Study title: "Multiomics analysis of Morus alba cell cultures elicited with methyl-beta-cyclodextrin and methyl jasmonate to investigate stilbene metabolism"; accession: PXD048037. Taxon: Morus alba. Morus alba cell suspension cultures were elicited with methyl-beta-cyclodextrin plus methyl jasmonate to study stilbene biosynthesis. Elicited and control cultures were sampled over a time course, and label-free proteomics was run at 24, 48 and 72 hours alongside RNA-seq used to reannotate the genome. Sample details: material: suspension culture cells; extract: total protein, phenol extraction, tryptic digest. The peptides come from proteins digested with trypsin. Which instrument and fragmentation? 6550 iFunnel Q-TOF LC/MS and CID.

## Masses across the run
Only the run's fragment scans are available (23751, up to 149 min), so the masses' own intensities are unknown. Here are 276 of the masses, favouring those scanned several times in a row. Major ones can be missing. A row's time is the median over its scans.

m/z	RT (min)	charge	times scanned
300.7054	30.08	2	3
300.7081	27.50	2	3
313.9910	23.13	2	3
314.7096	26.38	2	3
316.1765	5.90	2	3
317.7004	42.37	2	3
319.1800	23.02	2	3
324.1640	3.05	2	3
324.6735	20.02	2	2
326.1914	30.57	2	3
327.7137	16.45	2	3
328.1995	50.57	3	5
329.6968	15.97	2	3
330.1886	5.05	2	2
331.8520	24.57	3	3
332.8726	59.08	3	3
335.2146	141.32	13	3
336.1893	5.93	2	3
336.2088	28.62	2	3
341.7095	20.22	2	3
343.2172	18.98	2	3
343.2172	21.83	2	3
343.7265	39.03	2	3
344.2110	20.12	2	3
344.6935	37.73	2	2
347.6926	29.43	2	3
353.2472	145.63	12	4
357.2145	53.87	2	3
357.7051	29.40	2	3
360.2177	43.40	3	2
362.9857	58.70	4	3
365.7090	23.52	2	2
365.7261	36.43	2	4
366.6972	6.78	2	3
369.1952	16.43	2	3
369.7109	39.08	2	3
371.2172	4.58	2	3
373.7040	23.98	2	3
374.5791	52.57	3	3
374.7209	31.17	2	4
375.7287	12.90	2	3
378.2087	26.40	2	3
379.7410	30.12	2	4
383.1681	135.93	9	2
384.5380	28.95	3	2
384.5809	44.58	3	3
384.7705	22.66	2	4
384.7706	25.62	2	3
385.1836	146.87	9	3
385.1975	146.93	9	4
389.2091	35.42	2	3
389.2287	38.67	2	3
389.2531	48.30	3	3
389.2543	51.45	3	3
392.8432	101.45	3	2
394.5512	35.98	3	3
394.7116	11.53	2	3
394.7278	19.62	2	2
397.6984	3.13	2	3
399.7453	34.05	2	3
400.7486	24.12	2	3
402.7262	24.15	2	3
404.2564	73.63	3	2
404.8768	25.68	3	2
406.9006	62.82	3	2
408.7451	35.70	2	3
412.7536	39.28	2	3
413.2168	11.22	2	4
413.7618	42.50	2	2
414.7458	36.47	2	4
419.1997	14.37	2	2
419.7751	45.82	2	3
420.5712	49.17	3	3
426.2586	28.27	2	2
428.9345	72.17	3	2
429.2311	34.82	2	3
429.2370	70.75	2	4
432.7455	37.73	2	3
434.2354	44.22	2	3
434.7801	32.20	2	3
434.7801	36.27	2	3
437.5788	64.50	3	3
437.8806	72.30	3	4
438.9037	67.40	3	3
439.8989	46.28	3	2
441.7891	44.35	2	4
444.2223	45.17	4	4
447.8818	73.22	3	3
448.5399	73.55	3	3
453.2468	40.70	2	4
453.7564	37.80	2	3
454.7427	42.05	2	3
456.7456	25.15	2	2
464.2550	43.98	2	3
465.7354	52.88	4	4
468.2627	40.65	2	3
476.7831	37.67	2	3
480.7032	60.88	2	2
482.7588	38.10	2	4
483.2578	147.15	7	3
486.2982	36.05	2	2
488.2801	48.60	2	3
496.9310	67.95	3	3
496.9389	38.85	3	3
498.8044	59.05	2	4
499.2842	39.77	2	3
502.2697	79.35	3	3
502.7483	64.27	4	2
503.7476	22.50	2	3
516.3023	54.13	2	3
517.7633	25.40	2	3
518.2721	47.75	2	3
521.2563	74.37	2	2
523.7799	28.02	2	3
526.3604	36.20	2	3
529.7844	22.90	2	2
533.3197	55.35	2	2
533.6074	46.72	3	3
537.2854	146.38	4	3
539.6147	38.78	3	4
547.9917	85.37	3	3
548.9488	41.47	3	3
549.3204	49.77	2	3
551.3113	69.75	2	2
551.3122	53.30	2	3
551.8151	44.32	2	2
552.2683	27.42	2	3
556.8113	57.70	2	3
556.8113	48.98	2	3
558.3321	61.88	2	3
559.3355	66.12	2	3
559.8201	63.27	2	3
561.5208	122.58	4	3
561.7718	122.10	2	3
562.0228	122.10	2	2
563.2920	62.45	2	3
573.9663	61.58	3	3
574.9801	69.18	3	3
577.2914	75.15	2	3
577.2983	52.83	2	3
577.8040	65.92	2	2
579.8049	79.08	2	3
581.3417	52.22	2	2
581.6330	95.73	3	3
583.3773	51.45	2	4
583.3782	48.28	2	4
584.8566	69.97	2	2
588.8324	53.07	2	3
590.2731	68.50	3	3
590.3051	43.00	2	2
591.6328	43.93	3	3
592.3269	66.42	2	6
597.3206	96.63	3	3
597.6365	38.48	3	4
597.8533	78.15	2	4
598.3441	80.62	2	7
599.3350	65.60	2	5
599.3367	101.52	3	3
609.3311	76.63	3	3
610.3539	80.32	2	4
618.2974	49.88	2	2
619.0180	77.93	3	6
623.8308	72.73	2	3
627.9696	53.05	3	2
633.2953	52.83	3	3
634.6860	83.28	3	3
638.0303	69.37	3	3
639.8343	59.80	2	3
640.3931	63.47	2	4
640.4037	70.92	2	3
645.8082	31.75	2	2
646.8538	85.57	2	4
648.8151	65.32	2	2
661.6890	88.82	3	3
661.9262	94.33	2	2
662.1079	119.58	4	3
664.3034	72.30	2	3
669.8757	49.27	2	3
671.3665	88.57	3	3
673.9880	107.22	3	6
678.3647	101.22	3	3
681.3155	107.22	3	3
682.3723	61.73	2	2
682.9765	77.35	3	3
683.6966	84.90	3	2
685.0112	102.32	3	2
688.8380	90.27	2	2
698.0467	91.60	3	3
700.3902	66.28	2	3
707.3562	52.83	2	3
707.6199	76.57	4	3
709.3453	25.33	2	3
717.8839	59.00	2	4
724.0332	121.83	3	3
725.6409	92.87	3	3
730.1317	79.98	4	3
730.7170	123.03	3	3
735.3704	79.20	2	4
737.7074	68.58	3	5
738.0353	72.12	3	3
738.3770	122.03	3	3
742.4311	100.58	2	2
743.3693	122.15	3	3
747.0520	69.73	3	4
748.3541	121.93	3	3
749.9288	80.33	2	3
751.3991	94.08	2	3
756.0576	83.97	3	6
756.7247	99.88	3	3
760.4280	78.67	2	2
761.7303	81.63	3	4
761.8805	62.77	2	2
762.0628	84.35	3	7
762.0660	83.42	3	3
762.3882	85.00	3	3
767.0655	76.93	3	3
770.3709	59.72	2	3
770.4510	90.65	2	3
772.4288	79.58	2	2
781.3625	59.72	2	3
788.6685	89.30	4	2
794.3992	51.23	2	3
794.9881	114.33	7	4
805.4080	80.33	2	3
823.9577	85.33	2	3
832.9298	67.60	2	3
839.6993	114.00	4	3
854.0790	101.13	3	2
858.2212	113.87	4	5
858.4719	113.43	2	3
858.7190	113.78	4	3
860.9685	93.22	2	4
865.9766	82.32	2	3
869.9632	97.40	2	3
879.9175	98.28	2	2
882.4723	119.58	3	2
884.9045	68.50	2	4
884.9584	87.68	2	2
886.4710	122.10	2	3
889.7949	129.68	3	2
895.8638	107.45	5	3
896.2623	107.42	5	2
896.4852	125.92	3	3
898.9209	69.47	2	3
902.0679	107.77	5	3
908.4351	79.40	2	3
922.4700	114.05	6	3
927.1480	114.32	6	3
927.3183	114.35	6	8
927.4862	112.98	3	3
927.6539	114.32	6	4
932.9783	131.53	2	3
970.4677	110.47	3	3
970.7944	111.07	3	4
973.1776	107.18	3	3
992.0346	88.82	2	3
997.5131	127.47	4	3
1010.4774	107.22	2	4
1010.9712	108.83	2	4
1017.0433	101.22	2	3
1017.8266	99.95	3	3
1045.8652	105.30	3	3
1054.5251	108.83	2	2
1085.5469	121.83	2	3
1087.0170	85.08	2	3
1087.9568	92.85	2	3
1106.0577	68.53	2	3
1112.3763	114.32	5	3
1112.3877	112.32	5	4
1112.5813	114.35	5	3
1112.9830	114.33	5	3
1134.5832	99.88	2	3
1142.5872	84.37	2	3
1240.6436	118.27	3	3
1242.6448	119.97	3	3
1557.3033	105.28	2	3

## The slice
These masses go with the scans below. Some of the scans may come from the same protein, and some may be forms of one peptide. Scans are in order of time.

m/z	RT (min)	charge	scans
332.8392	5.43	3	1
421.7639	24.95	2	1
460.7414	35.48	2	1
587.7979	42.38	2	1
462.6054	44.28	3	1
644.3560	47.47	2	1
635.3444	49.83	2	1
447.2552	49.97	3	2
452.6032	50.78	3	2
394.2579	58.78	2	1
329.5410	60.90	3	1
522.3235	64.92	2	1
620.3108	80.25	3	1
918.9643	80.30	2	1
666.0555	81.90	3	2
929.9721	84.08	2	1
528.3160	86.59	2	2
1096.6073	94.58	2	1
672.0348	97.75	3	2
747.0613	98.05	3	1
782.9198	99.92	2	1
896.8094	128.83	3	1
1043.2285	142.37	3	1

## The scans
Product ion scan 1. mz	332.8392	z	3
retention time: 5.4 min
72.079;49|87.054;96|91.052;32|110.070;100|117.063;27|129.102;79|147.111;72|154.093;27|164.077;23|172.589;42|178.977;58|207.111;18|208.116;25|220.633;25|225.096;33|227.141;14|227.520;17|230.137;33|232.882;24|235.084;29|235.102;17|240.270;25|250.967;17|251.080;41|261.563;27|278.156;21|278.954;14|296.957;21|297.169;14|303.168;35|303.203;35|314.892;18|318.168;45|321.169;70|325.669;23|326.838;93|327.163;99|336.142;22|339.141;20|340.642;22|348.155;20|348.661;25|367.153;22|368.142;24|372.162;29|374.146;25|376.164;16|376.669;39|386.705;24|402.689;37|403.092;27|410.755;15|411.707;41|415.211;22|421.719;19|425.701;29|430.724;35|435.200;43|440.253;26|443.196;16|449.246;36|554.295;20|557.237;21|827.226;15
Top candidate: HSFANHGVK
Probability correct: 99%
Source protein: Dihydrolipoyl dehydrogenase (L484_026150, W9R882, Morus notabilis)
Peak annotations:
- imm. V, 72.08
- imm. N, 87.05
- imm. H, 110.07
- y1-18, 129.10
- y1, 147.11
- y4^2, 220.63
- b2, 225.10
- y3, 303.20
- parent-18^3, 326.84
- parent-17^3, 327.16
- b6-17^2, 339.14
- b7-18^2, 367.15
- b3, 372.16
- b7^2, 376.16
- y7^2, 386.71
- y8-17^2, 421.72
- b8^2, 425.70
- y4, 440.25
- b4, 443.20
- y5, 554.30
- b5, 557.24

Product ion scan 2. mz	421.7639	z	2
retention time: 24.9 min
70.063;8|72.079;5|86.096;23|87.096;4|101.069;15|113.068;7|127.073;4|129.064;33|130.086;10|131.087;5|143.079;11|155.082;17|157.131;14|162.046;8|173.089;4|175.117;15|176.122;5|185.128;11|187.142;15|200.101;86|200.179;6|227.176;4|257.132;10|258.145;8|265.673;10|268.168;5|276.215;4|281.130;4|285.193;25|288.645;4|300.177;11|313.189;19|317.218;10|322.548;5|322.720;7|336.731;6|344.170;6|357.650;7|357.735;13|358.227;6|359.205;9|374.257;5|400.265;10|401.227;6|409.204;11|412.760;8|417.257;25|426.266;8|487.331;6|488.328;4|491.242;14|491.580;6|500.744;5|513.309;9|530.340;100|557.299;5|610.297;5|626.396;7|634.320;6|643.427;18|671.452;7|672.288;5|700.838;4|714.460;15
Top candidate: GAAIIK[Carbamyl]AR
Probability correct: 85%
Source protein: Malate dehydrogenase (L484_021433, W9RPQ1, Morus notabilis)
Peak annotations:
- imm. L/I, 86.10
- b2, 129.06
- AA internal, 143.08
- y1, 175.12
- y1 M+1, 176.12
- AI internal, 185.13
- b3, 200.10
- II internal, 227.18
- y4^2, 265.67
- a4, 285.19
- b4, 313.19
- y6^2, 357.74
- parent-18^2, 412.76
- y3, 417.26
- b5, 426.27
- y4-17, 513.31
- y4, 530.34
- y5-17, 626.40
- y5, 643.43
- y6, 714.46

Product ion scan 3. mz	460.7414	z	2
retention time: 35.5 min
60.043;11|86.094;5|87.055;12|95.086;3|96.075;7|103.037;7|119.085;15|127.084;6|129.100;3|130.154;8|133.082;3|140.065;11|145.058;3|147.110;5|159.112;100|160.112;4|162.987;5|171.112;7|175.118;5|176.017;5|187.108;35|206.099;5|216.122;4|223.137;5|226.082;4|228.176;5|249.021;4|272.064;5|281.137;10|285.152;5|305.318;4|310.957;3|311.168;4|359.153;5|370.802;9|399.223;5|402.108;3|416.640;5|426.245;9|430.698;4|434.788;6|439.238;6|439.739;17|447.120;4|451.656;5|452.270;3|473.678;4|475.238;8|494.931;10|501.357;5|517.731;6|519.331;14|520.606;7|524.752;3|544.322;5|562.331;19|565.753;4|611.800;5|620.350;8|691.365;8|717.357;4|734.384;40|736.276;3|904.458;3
Top candidate: unknown

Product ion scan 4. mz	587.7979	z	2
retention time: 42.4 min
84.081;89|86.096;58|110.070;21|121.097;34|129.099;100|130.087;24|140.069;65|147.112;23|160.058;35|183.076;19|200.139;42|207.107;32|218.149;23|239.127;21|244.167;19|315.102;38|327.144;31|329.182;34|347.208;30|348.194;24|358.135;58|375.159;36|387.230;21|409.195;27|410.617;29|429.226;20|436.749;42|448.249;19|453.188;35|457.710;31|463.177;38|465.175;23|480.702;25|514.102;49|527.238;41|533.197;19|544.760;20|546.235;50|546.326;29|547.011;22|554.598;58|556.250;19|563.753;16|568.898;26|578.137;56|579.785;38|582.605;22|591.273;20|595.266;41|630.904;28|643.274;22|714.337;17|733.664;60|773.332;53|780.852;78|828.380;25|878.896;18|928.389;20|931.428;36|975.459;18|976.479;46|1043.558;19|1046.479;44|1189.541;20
Top candidate: KAFDEGPWPK
Probability correct: 90%
Source protein: aldehyde dehydrogenase (NAD(+)) (L484_014994, W9RMT5, Morus notabilis)
Peak annotations:
- imm. K-17, 84.08
- y1-17, 130.09
- y1, 147.11
- b2, 200.14
- y2, 244.17
- b3, 347.21
- b8-17^2, 457.71
- b5, 591.27
- y7, 828.38
- b8, 931.43
- y8, 975.46
- y9, 1046.48

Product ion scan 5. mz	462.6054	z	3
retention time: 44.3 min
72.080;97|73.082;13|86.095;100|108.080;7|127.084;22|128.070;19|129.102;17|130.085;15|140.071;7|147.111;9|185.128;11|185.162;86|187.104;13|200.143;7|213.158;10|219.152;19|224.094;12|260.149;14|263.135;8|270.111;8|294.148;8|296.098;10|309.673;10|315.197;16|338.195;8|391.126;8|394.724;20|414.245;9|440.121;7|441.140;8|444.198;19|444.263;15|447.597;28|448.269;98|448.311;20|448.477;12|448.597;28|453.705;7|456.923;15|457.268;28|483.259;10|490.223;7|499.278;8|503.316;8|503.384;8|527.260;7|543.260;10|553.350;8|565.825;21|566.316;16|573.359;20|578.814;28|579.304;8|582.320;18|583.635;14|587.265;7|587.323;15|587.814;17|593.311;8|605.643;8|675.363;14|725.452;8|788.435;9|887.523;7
Top candidate: VIK[Carbamyl]DVLGDKVEK
Probability correct: 75%
Source protein: Heat shock cognate protein 80 (L484_020213, W9RXY8, Morus notabilis), if the peptide is right
Peak annotations:
- imm. V, 72.08
- imm. V M+1, 73.08
- imm. L/I, 86.10
- y1-18, 129.10
- y1-17, 130.09
- y1, 147.11
- a2, 185.16
- b2, 213.16
- y5^2, 309.67
- y7^2, 394.72
- y8^2, 444.26
- parent-17^3, 456.92
- b4, 499.28
- y4, 503.32
- y10-17^2, 578.81
- y10^2, 587.32
- y6, 675.36
- y7, 788.44
- y8, 887.52

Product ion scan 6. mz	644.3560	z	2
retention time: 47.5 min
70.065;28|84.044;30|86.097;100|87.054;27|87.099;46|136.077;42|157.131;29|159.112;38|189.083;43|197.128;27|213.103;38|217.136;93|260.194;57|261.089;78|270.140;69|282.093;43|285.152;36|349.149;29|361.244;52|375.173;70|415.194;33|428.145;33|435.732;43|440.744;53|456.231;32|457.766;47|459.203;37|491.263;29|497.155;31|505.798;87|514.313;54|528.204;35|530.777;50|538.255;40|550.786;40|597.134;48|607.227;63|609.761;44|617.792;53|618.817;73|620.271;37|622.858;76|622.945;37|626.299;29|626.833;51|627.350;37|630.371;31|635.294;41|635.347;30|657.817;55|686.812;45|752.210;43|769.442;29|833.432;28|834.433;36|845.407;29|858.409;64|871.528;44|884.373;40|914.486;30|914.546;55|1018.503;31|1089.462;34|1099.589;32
Top candidate: not identified

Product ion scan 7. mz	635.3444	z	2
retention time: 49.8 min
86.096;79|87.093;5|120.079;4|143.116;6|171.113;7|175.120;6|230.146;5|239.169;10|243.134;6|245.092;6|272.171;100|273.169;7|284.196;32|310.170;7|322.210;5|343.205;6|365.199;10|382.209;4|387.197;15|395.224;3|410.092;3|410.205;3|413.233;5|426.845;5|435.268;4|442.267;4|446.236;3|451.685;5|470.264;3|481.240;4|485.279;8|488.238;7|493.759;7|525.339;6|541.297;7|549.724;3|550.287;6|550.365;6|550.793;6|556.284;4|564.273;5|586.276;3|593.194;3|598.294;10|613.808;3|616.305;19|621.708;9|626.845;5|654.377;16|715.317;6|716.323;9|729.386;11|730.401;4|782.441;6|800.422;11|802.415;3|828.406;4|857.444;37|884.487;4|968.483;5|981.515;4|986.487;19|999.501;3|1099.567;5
Top candidate: unidentified

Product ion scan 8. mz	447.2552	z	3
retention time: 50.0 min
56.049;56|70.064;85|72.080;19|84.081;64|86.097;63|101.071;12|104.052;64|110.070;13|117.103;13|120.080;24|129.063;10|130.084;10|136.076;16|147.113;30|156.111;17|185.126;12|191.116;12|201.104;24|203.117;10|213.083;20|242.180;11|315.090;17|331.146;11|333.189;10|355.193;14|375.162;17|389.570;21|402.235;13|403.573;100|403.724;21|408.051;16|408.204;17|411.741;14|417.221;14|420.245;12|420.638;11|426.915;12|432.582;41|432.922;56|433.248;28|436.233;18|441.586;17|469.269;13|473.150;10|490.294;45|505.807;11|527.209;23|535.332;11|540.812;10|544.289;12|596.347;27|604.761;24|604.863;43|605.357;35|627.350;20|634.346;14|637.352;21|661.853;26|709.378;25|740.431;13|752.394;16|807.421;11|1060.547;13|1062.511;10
Top candidate: MPTK[Carbamyl]VLHITTR
Probability correct: 85%
Source protein: 40S ribosomal protein S20-2 (L484_014113, W9RZK8, Morus notabilis)
Peak annotations:
- imm. P, 70.06
- imm. V, 72.08
- imm. L/I, 86.10
- imm. M, 104.05
- imm. H, 110.07
- a2, 201.10
- y10^3, 403.57
- y7-17^2, 411.74
- b7-17^2, 417.22
- parent-17^3, 441.59
- PTK[Carbamyl]V internal, 469.27
- y4, 490.29
- y8^2, 505.81
- y10-17^2, 596.35
- y10^2, 604.86
- y5, 627.35
- y6, 740.43

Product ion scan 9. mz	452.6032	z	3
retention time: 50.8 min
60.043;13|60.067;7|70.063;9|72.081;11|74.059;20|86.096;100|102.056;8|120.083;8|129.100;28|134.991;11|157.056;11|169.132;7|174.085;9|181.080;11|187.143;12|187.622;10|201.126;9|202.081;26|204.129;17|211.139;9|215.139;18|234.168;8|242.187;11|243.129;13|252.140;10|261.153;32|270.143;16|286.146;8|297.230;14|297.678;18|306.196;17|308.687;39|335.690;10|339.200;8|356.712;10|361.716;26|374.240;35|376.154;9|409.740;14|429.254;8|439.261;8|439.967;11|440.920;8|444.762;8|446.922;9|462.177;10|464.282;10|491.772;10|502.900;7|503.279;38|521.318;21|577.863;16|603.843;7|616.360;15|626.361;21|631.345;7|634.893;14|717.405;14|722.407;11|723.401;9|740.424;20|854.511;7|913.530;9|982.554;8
Top candidate: SNLKPVTLELGGK
Probability correct: 99%
Source protein: aldehyde dehydrogenase (NAD(+)) (L484_014994, W9RMT5, Morus notabilis)
Peak annotations:
- a1, 60.04
- imm. P, 70.06
- imm. V, 72.08
- y1^2, 74.06
- imm. L/I, 86.10
- imm. E, 102.06
- y1-18, 129.10
- a2, 174.09
- TL-28 internal, 187.14
- y4^2, 187.62
- b2, 202.08
- y2, 204.13
- TL internal, 215.14
- y5^2, 252.14
- y3, 261.15
- y6^2, 308.69
- b7-18^2, 361.72
- y4, 374.24
- parent-17^3, 446.92
- b9^2, 491.77
- y5, 503.28
- y10^2, 521.32
- y11^2, 577.86
- y6, 616.36
- y12-17^2, 626.36
- y12^2, 634.89
- y7, 717.41
- b7-18, 722.41
- b7-17, 723.40
- b7, 740.42
- y9, 913.53
- b9, 982.55

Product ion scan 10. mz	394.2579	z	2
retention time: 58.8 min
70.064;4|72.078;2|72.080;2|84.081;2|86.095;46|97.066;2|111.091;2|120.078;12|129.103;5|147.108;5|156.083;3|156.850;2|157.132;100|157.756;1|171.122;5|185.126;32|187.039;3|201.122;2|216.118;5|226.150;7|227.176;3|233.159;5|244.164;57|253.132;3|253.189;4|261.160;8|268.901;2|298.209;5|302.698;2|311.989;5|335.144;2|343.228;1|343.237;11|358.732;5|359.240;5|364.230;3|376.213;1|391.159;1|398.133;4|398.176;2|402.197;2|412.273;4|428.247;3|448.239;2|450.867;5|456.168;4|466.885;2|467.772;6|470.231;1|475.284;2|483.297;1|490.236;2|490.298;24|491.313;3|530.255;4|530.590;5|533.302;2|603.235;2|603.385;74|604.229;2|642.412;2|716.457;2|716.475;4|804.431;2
Top candidate: AILFVPK
Probability correct: 90%
Source protein: Heat shock cognate protein 80 (L484_020213, W9RXY8, Morus notabilis)
Peak annotations:
- imm. P, 70.06
- imm. V, 72.08
- imm. K-17, 84.08
- imm. L/I, 86.10
- imm. F, 120.08
- a2, 157.13
- b2, 185.13
- y2, 244.16
- LF internal, 261.16
- b3, 298.21
- y3, 343.24
- y6^2, 358.73
- y4, 490.30
- y5, 603.39
- y6, 716.48

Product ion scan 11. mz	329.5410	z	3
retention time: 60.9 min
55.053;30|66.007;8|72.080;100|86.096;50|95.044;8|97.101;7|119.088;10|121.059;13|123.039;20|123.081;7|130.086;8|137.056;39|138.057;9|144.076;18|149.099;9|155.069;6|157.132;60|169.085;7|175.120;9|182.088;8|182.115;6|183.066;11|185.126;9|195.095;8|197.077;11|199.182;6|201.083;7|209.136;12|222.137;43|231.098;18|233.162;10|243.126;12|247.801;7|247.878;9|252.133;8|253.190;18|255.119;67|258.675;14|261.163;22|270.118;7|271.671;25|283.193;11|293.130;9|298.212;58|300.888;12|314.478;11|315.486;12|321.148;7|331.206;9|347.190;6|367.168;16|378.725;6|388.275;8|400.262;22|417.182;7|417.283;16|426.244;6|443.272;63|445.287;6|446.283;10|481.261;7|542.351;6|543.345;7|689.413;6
Against scan 10, this peptide measures about 199.10 Da heavier. Shared peaks include scan 10's b2 and b3. Moved by the same mass: scan 10's y2 to 443.27 (y3 here), y4 to 689.41 (y5 here).
Top candidate: AILFVPK[Carbamyl]R
Probability correct: 80%
Source protein: Heat shock cognate protein 80 (L484_020213, W9RXY8, Morus notabilis), if the peptide is right
Peak annotations:
- imm. V, 72.08
- imm. L/I, 86.10
- a2, 157.13
- y1, 175.12
- b2, 185.13
- y3^2, 222.14
- y4^2, 271.67
- b3, 298.21
- a4, 417.28
- y3-17, 426.24
- y3, 443.27
- b4, 445.29
- y4, 542.35
- y5, 689.41

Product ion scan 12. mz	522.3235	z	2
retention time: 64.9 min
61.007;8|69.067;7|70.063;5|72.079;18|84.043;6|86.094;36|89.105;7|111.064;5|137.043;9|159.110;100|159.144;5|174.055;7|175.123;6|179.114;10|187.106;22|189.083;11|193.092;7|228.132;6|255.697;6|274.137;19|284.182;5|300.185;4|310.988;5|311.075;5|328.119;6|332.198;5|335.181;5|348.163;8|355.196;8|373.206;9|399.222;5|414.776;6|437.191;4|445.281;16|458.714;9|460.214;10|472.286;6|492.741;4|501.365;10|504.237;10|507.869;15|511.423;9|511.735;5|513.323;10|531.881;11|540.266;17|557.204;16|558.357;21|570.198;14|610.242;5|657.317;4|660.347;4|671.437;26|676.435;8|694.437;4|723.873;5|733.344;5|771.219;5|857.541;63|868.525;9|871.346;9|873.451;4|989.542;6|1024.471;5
Top candidate: SVSVILLAGGK
Probability correct: 90%
Source protein: 2-C-methyl-D-erythritol 4-phosphate cytidylyltransferase, chloroplastic (MCT, A0A1D8KVV6, Morus alba)
Peak annotations:
- imm. V, 72.08
- imm. L/I, 86.09
- a2, 159.11
- b2, 187.11
- b3, 274.14
- y4, 332.20
- b4-18, 355.20
- b4, 373.21
- y5, 445.28
- parent-18^2, 513.32
- y6, 558.36
- y7, 671.44
- b7-18, 694.44
- y9, 857.54

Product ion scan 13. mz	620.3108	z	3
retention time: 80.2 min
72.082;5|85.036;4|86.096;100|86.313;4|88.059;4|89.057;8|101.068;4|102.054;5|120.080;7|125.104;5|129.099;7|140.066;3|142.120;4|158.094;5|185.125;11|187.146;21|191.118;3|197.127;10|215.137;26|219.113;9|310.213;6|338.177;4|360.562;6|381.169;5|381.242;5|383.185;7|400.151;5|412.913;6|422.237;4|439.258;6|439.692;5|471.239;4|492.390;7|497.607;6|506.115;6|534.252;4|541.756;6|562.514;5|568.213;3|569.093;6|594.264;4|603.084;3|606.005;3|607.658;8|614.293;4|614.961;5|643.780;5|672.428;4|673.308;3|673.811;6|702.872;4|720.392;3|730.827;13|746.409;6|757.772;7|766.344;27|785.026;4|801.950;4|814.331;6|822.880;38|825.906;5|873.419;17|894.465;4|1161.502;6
Top candidate: not identified

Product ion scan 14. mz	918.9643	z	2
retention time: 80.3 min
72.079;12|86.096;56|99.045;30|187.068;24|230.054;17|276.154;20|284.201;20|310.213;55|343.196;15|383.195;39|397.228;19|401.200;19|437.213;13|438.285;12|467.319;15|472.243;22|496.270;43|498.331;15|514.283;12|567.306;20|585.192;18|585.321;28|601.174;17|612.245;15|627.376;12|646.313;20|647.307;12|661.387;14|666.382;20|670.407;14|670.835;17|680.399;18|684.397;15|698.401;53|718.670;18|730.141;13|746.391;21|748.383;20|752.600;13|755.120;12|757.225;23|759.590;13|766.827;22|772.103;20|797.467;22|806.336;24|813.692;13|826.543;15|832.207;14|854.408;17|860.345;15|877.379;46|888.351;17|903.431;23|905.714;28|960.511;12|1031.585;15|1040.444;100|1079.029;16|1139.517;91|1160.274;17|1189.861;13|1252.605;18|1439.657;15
Top candidate: LTLADALVYAC[Carbamidomethyl]NQGAEK
Probability correct: 99%
Source protein: Leucine aminopeptidase 3 (L484_002874, W9RX96, Morus notabilis)
Peak annotations:
- imm. V, 72.08
- imm. L/I, 86.10
- y2, 276.15
- b3-18, 310.21
- TLAD internal, 401.20
- b5-18, 496.27
- b5, 514.28
- b6-18, 567.31
- b6, 585.32
- y6, 646.31
- a7, 670.41
- b7-18, 680.40
- b7, 698.40
- b8, 797.47
- y7, 806.34
- y8-17, 860.35
- y8, 877.38
- b10, 1031.59
- y9, 1040.44
- y10, 1139.52
- y11, 1252.61

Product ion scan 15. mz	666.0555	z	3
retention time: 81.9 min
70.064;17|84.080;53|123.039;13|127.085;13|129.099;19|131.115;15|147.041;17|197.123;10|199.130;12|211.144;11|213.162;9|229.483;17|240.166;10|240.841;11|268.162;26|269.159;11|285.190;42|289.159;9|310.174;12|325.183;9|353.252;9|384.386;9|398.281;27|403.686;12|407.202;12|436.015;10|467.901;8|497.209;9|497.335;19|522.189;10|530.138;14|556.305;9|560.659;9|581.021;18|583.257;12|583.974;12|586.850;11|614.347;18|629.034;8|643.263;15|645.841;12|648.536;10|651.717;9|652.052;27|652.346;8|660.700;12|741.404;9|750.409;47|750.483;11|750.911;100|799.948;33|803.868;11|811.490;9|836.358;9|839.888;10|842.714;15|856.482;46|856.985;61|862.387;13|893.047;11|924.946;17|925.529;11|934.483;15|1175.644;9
Top candidate: IK[Carbamyl]LVPINLQNRPAWYK
Probability correct: 35%
Source protein: glutathione transferase (L484_005714, W9QWL1, Morus notabilis), if the peptide is right
Peak annotations:
- imm. P, 70.06
- imm. K-17, 84.08
- b2-17, 268.16
- b2, 285.19
- y2, 310.17
- b3, 398.28
- b4, 497.34
- y12^2, 750.41
- y13^2, 799.95
- y14^2, 856.48
- y14^2 M+1, 856.99
- b15^2, 925.53
- y7, 934.48
- y9, 1175.64

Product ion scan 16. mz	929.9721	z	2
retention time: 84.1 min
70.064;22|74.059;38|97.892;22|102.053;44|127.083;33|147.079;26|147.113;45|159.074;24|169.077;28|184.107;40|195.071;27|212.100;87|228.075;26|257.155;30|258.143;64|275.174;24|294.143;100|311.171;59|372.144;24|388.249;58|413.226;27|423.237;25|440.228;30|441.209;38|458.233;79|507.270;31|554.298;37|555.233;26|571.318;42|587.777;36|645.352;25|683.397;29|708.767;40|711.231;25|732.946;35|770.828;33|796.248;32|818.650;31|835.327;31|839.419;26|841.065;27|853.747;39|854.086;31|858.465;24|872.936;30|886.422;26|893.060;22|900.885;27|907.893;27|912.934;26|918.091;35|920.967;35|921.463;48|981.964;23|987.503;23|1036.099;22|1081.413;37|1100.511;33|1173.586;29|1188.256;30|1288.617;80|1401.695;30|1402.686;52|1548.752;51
Top candidate: NPVFLDWEVNEQLQK
Probability correct: 99%
Source protein: Complex III subunit II (a-MPP, Q948V5, Morus alba)
Peak annotations:
- imm. P, 70.06
- imm. E, 102.05
- y1, 147.11
- a2, 184.11
- b2-17, 195.07
- b2, 212.10
- y2-17, 258.14
- y2, 275.17
- b3-17, 294.14
- b3, 311.17
- y3, 388.25
- b4-18, 440.23
- b4-17, 441.21
- b4, 458.23
- b5-17, 554.30
- b5, 571.32
- y5, 645.35
- y7, 858.47
- y14^2, 872.94
- parent-18^2, 920.97
- parent-17^2, 921.46
- y8, 987.50
- b9, 1100.51
- y9, 1173.59
- y10, 1288.62
- y11, 1401.70
- y12, 1548.75

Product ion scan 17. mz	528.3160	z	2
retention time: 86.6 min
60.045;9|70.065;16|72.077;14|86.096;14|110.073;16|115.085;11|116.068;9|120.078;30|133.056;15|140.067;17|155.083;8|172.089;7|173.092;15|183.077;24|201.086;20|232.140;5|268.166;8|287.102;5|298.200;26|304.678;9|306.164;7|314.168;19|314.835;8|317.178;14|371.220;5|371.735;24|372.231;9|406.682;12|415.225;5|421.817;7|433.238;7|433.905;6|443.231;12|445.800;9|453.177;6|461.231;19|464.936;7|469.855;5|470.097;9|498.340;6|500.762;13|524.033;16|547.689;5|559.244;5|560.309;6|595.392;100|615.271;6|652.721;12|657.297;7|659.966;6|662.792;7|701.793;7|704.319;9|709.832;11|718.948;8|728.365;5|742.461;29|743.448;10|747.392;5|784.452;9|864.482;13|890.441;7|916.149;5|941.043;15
Top candidate: EALFPLLPR
Probability correct: 99%
Source protein: Putative nitronate monooxygenase (L484_010808, W9SAP4, Morus notabilis)
Peak annotations:
- imm. P, 70.07
- imm. L/I, 86.10
- imm. F, 120.08
- a2, 173.09
- b2-18, 183.08
- b2, 201.09
- y5^2, 298.20
- b3, 314.17
- y6^2, 371.74
- b4-18, 443.23
- b4, 461.23
- y4, 498.34
- y5, 595.39
- y6, 742.46
- b7, 784.45

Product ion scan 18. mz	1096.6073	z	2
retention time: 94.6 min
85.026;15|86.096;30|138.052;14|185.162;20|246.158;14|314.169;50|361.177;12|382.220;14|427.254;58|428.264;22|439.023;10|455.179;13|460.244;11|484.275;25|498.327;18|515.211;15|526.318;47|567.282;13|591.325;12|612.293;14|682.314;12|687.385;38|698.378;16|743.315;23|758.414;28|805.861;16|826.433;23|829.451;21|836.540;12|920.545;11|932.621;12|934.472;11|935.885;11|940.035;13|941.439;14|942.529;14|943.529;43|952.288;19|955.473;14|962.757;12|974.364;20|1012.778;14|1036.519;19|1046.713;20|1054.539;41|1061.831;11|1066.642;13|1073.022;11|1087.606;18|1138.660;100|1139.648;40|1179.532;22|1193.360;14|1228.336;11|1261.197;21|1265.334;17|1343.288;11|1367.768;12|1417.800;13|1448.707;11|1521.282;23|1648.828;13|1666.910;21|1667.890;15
Top candidate: VVDLVGDQDIPVIAAGGIVDAR
Probability correct: 99%
Source protein: Putative nitronate monooxygenase (L484_010808, W9SAP4, Morus notabilis)
Peak annotations:
- imm. L/I, 86.10
- y2, 246.16
- b3, 314.17
- y3, 361.18
- b4, 427.25
- y4, 460.24
- a5, 498.33
- b5, 526.32
- y7, 687.39
- b7, 698.38
- y8, 758.41
- b8, 826.43
- y9, 829.45
- y19^2, 940.04
- b9, 941.44
- y10, 942.53
- b10-18, 1036.52
- b10, 1054.54
- parent-18^2, 1087.61
- y12, 1138.66

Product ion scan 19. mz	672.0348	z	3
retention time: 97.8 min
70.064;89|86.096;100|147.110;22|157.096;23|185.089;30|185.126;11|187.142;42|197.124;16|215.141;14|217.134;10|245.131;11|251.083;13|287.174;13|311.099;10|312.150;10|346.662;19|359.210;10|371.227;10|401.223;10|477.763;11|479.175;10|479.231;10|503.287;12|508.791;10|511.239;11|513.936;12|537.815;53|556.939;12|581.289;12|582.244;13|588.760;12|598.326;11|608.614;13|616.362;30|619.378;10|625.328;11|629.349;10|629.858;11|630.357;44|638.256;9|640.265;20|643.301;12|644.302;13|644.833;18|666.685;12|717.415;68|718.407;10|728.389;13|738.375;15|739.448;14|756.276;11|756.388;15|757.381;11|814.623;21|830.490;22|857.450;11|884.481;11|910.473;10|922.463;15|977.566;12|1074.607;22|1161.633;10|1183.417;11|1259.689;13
Top candidate: TLANENLPSPFLTLDQLK
Probability correct: 99%
Source protein: Peroxidase (L484_018475, W9SE23, Morus notabilis)
Peak annotations:
- imm. P, 70.06
- imm. L/I, 86.10
- y1, 147.11
- a2, 187.14
- b2, 215.14
- y6^2, 359.21
- y3-17, 371.23
- y4, 503.29
- y9^2, 537.82
- y5, 616.36
- y11^2, 629.86
- b6, 643.30
- y6, 717.42
- a7, 728.39
- b7-18, 738.38
- b7, 756.39
- y7, 830.49
- b9-18, 922.46
- y8, 977.57
- y9, 1074.61
- y10, 1161.63

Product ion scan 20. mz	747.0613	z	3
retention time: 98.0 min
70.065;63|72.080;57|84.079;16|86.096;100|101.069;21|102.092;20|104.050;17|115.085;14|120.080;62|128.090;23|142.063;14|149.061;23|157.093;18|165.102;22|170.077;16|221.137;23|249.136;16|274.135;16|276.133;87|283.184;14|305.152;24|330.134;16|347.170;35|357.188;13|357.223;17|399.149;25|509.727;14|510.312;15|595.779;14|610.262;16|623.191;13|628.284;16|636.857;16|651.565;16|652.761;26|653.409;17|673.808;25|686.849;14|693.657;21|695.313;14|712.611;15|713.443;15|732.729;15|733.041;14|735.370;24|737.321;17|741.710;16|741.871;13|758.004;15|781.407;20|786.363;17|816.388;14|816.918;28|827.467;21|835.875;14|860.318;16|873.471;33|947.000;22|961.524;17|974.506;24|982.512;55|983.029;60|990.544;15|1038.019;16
Top candidate: FQAFLADVWK[Carbamyl]YDIAAGRPK
Probability correct: 30%
Source protein: glutathione transferase (L484_005714, W9QWL1, Morus notabilis), if the peptide is right
Peak annotations:
- imm. P, 70.07
- imm. V, 72.08
- imm. K-17, 84.08
- imm. L/I, 86.10
- imm. F, 120.08
- b2, 276.13
- b3, 347.17
- y13^2, 781.41
- y14^2, 816.92
- y8, 827.47
- y15^2, 873.47
- y16^2, 947.00
- y17^2, 982.51
- y9, 990.54
- b18-18^2, 1038.02

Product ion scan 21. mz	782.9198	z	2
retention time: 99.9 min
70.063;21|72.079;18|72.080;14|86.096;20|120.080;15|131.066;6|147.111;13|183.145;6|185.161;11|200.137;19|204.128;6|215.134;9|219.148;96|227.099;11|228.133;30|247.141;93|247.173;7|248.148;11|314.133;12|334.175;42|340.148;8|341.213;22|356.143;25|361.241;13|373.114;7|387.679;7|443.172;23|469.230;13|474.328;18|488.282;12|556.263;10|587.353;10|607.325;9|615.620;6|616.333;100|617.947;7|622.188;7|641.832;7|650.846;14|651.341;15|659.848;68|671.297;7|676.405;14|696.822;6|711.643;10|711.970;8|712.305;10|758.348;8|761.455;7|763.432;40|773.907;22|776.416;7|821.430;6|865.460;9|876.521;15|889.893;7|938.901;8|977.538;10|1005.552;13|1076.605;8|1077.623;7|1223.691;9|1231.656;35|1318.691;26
Top candidate: no confident match

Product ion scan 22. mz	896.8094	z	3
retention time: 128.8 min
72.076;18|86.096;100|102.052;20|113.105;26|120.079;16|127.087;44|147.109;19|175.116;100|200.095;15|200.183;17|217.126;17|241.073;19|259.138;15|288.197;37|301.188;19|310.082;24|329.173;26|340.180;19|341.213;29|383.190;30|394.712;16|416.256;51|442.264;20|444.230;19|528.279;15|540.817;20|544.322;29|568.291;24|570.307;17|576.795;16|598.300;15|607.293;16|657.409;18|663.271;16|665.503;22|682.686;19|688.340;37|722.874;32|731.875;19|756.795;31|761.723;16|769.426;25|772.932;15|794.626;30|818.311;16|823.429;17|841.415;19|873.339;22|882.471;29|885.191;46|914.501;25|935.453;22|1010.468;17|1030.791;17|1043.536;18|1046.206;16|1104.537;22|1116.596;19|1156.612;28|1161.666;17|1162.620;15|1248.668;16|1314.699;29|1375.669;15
Top candidate: unknown

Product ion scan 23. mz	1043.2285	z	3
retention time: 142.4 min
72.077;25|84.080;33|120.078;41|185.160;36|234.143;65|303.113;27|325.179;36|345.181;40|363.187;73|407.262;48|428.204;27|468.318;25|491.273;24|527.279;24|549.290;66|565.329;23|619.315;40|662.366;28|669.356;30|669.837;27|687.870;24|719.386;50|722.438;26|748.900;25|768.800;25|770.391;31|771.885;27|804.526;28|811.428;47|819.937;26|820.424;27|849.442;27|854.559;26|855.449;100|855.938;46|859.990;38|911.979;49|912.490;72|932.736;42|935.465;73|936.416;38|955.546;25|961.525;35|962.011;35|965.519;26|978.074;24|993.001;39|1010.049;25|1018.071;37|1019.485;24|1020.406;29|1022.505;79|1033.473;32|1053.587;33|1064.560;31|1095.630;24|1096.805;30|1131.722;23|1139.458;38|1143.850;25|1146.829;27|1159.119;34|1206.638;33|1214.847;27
Top candidate: GLGEAVAAAAK[Carbamyl]AAQSAEVAIVLASSEGLSVESK
Probability correct: 65%
Source protein: Leucine aminopeptidase 3 (L484_002874, W9RX96, Morus notabilis), if the peptide is right
Peak annotations:
- imm. K-17, 84.08
- y2, 234.14
- y3-18, 345.18
- y3, 363.19
- b6, 527.28
- y5, 549.29
- y6, 662.37
- b8, 669.36
- y7, 719.39
- b17^2, 770.39
- b10, 811.43
- b18^2, 819.94
- b19^2, 855.45
- b20^2, 911.98
- y9, 935.47
- b21^2, 961.53
- b11-17, 965.52
- b22^2, 1018.07
- y10, 1022.51
- b12, 1053.59
- y22-18^2, 1064.56
- y23^2, 1159.12
- y12, 1206.64

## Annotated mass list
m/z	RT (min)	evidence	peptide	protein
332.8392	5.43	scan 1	HSFANHGVK	Dihydrolipoyl dehydrogenase (W9R882)
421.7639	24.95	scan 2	GAAIIK[Carbamyl]AR	Malate dehydrogenase (W9RPQ1)
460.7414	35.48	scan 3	unknown	-
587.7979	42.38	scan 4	KAFDEGPWPK	aldehyde dehydrogenase (NAD(+)) (W9RMT5)
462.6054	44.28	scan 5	VIK[Carbamyl]DVLGDKVEK (uncertain)	Heat shock cognate protein 80 (W9RXY8), if the peptide is right
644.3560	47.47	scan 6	unknown	-
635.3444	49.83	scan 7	unknown	-
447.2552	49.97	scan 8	MPTK[Carbamyl]VLHITTR	40S ribosomal protein S20-2 (W9RZK8)
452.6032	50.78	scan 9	SNLKPVTLELGGK	aldehyde dehydrogenase (NAD(+)) (W9RMT5)
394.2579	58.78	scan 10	AILFVPK	Heat shock cognate protein 80 (W9RXY8)
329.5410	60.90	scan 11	AILFVPK[Carbamyl]R (uncertain)	Heat shock cognate protein 80 (W9RXY8), if the peptide is right
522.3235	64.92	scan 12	SVSVILLAGGK	MCT
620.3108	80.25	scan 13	unknown	-
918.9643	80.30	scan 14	LTLADALVYAC[Carbamidomethyl]NQGAEK	Leucine aminopeptidase 3 (W9RX96)
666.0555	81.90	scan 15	IK[Carbamyl]LVPINLQNRPAWYK (only a guess)	glutathione transferase (W9QWL1), if the peptide is right
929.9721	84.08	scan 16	NPVFLDWEVNEQLQK	a-MPP
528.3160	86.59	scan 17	EALFPLLPR	Putative nitronate monooxygenase (W9SAP4)
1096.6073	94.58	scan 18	VVDLVGDQDIPVIAAGGIVDAR	Putative nitronate monooxygenase (W9SAP4)
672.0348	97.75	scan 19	TLANENLPSPFLTLDQLK	Peroxidase (W9SE23)
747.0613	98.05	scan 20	FQAFLADVWK[Carbamyl]YDIAAGRPK (only a guess)	glutathione transferase (W9QWL1), if the peptide is right
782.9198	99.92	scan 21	unknown	-
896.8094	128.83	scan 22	unknown	-
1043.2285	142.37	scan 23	GLGEAVAAAAK[Carbamyl]AAQSAEVAIVLASSEGLSVESK (uncertain)	Leucine aminopeptidase 3 (W9RX96), if the peptide is right

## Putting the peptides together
- Scans 4 and 9: 2 peptides of aldehyde dehydrogenase (NAD(+)) (L484_014994, W9RMT5, Morus notabilis). These scans cover residues 114-123 and 305-317 of its 546 residues.
- Scans 17 and 18: 2 peptides of Putative nitronate monooxygenase (L484_010808, W9SAP4, Morus notabilis). These scans cover residues 149-179 of its 332 residues.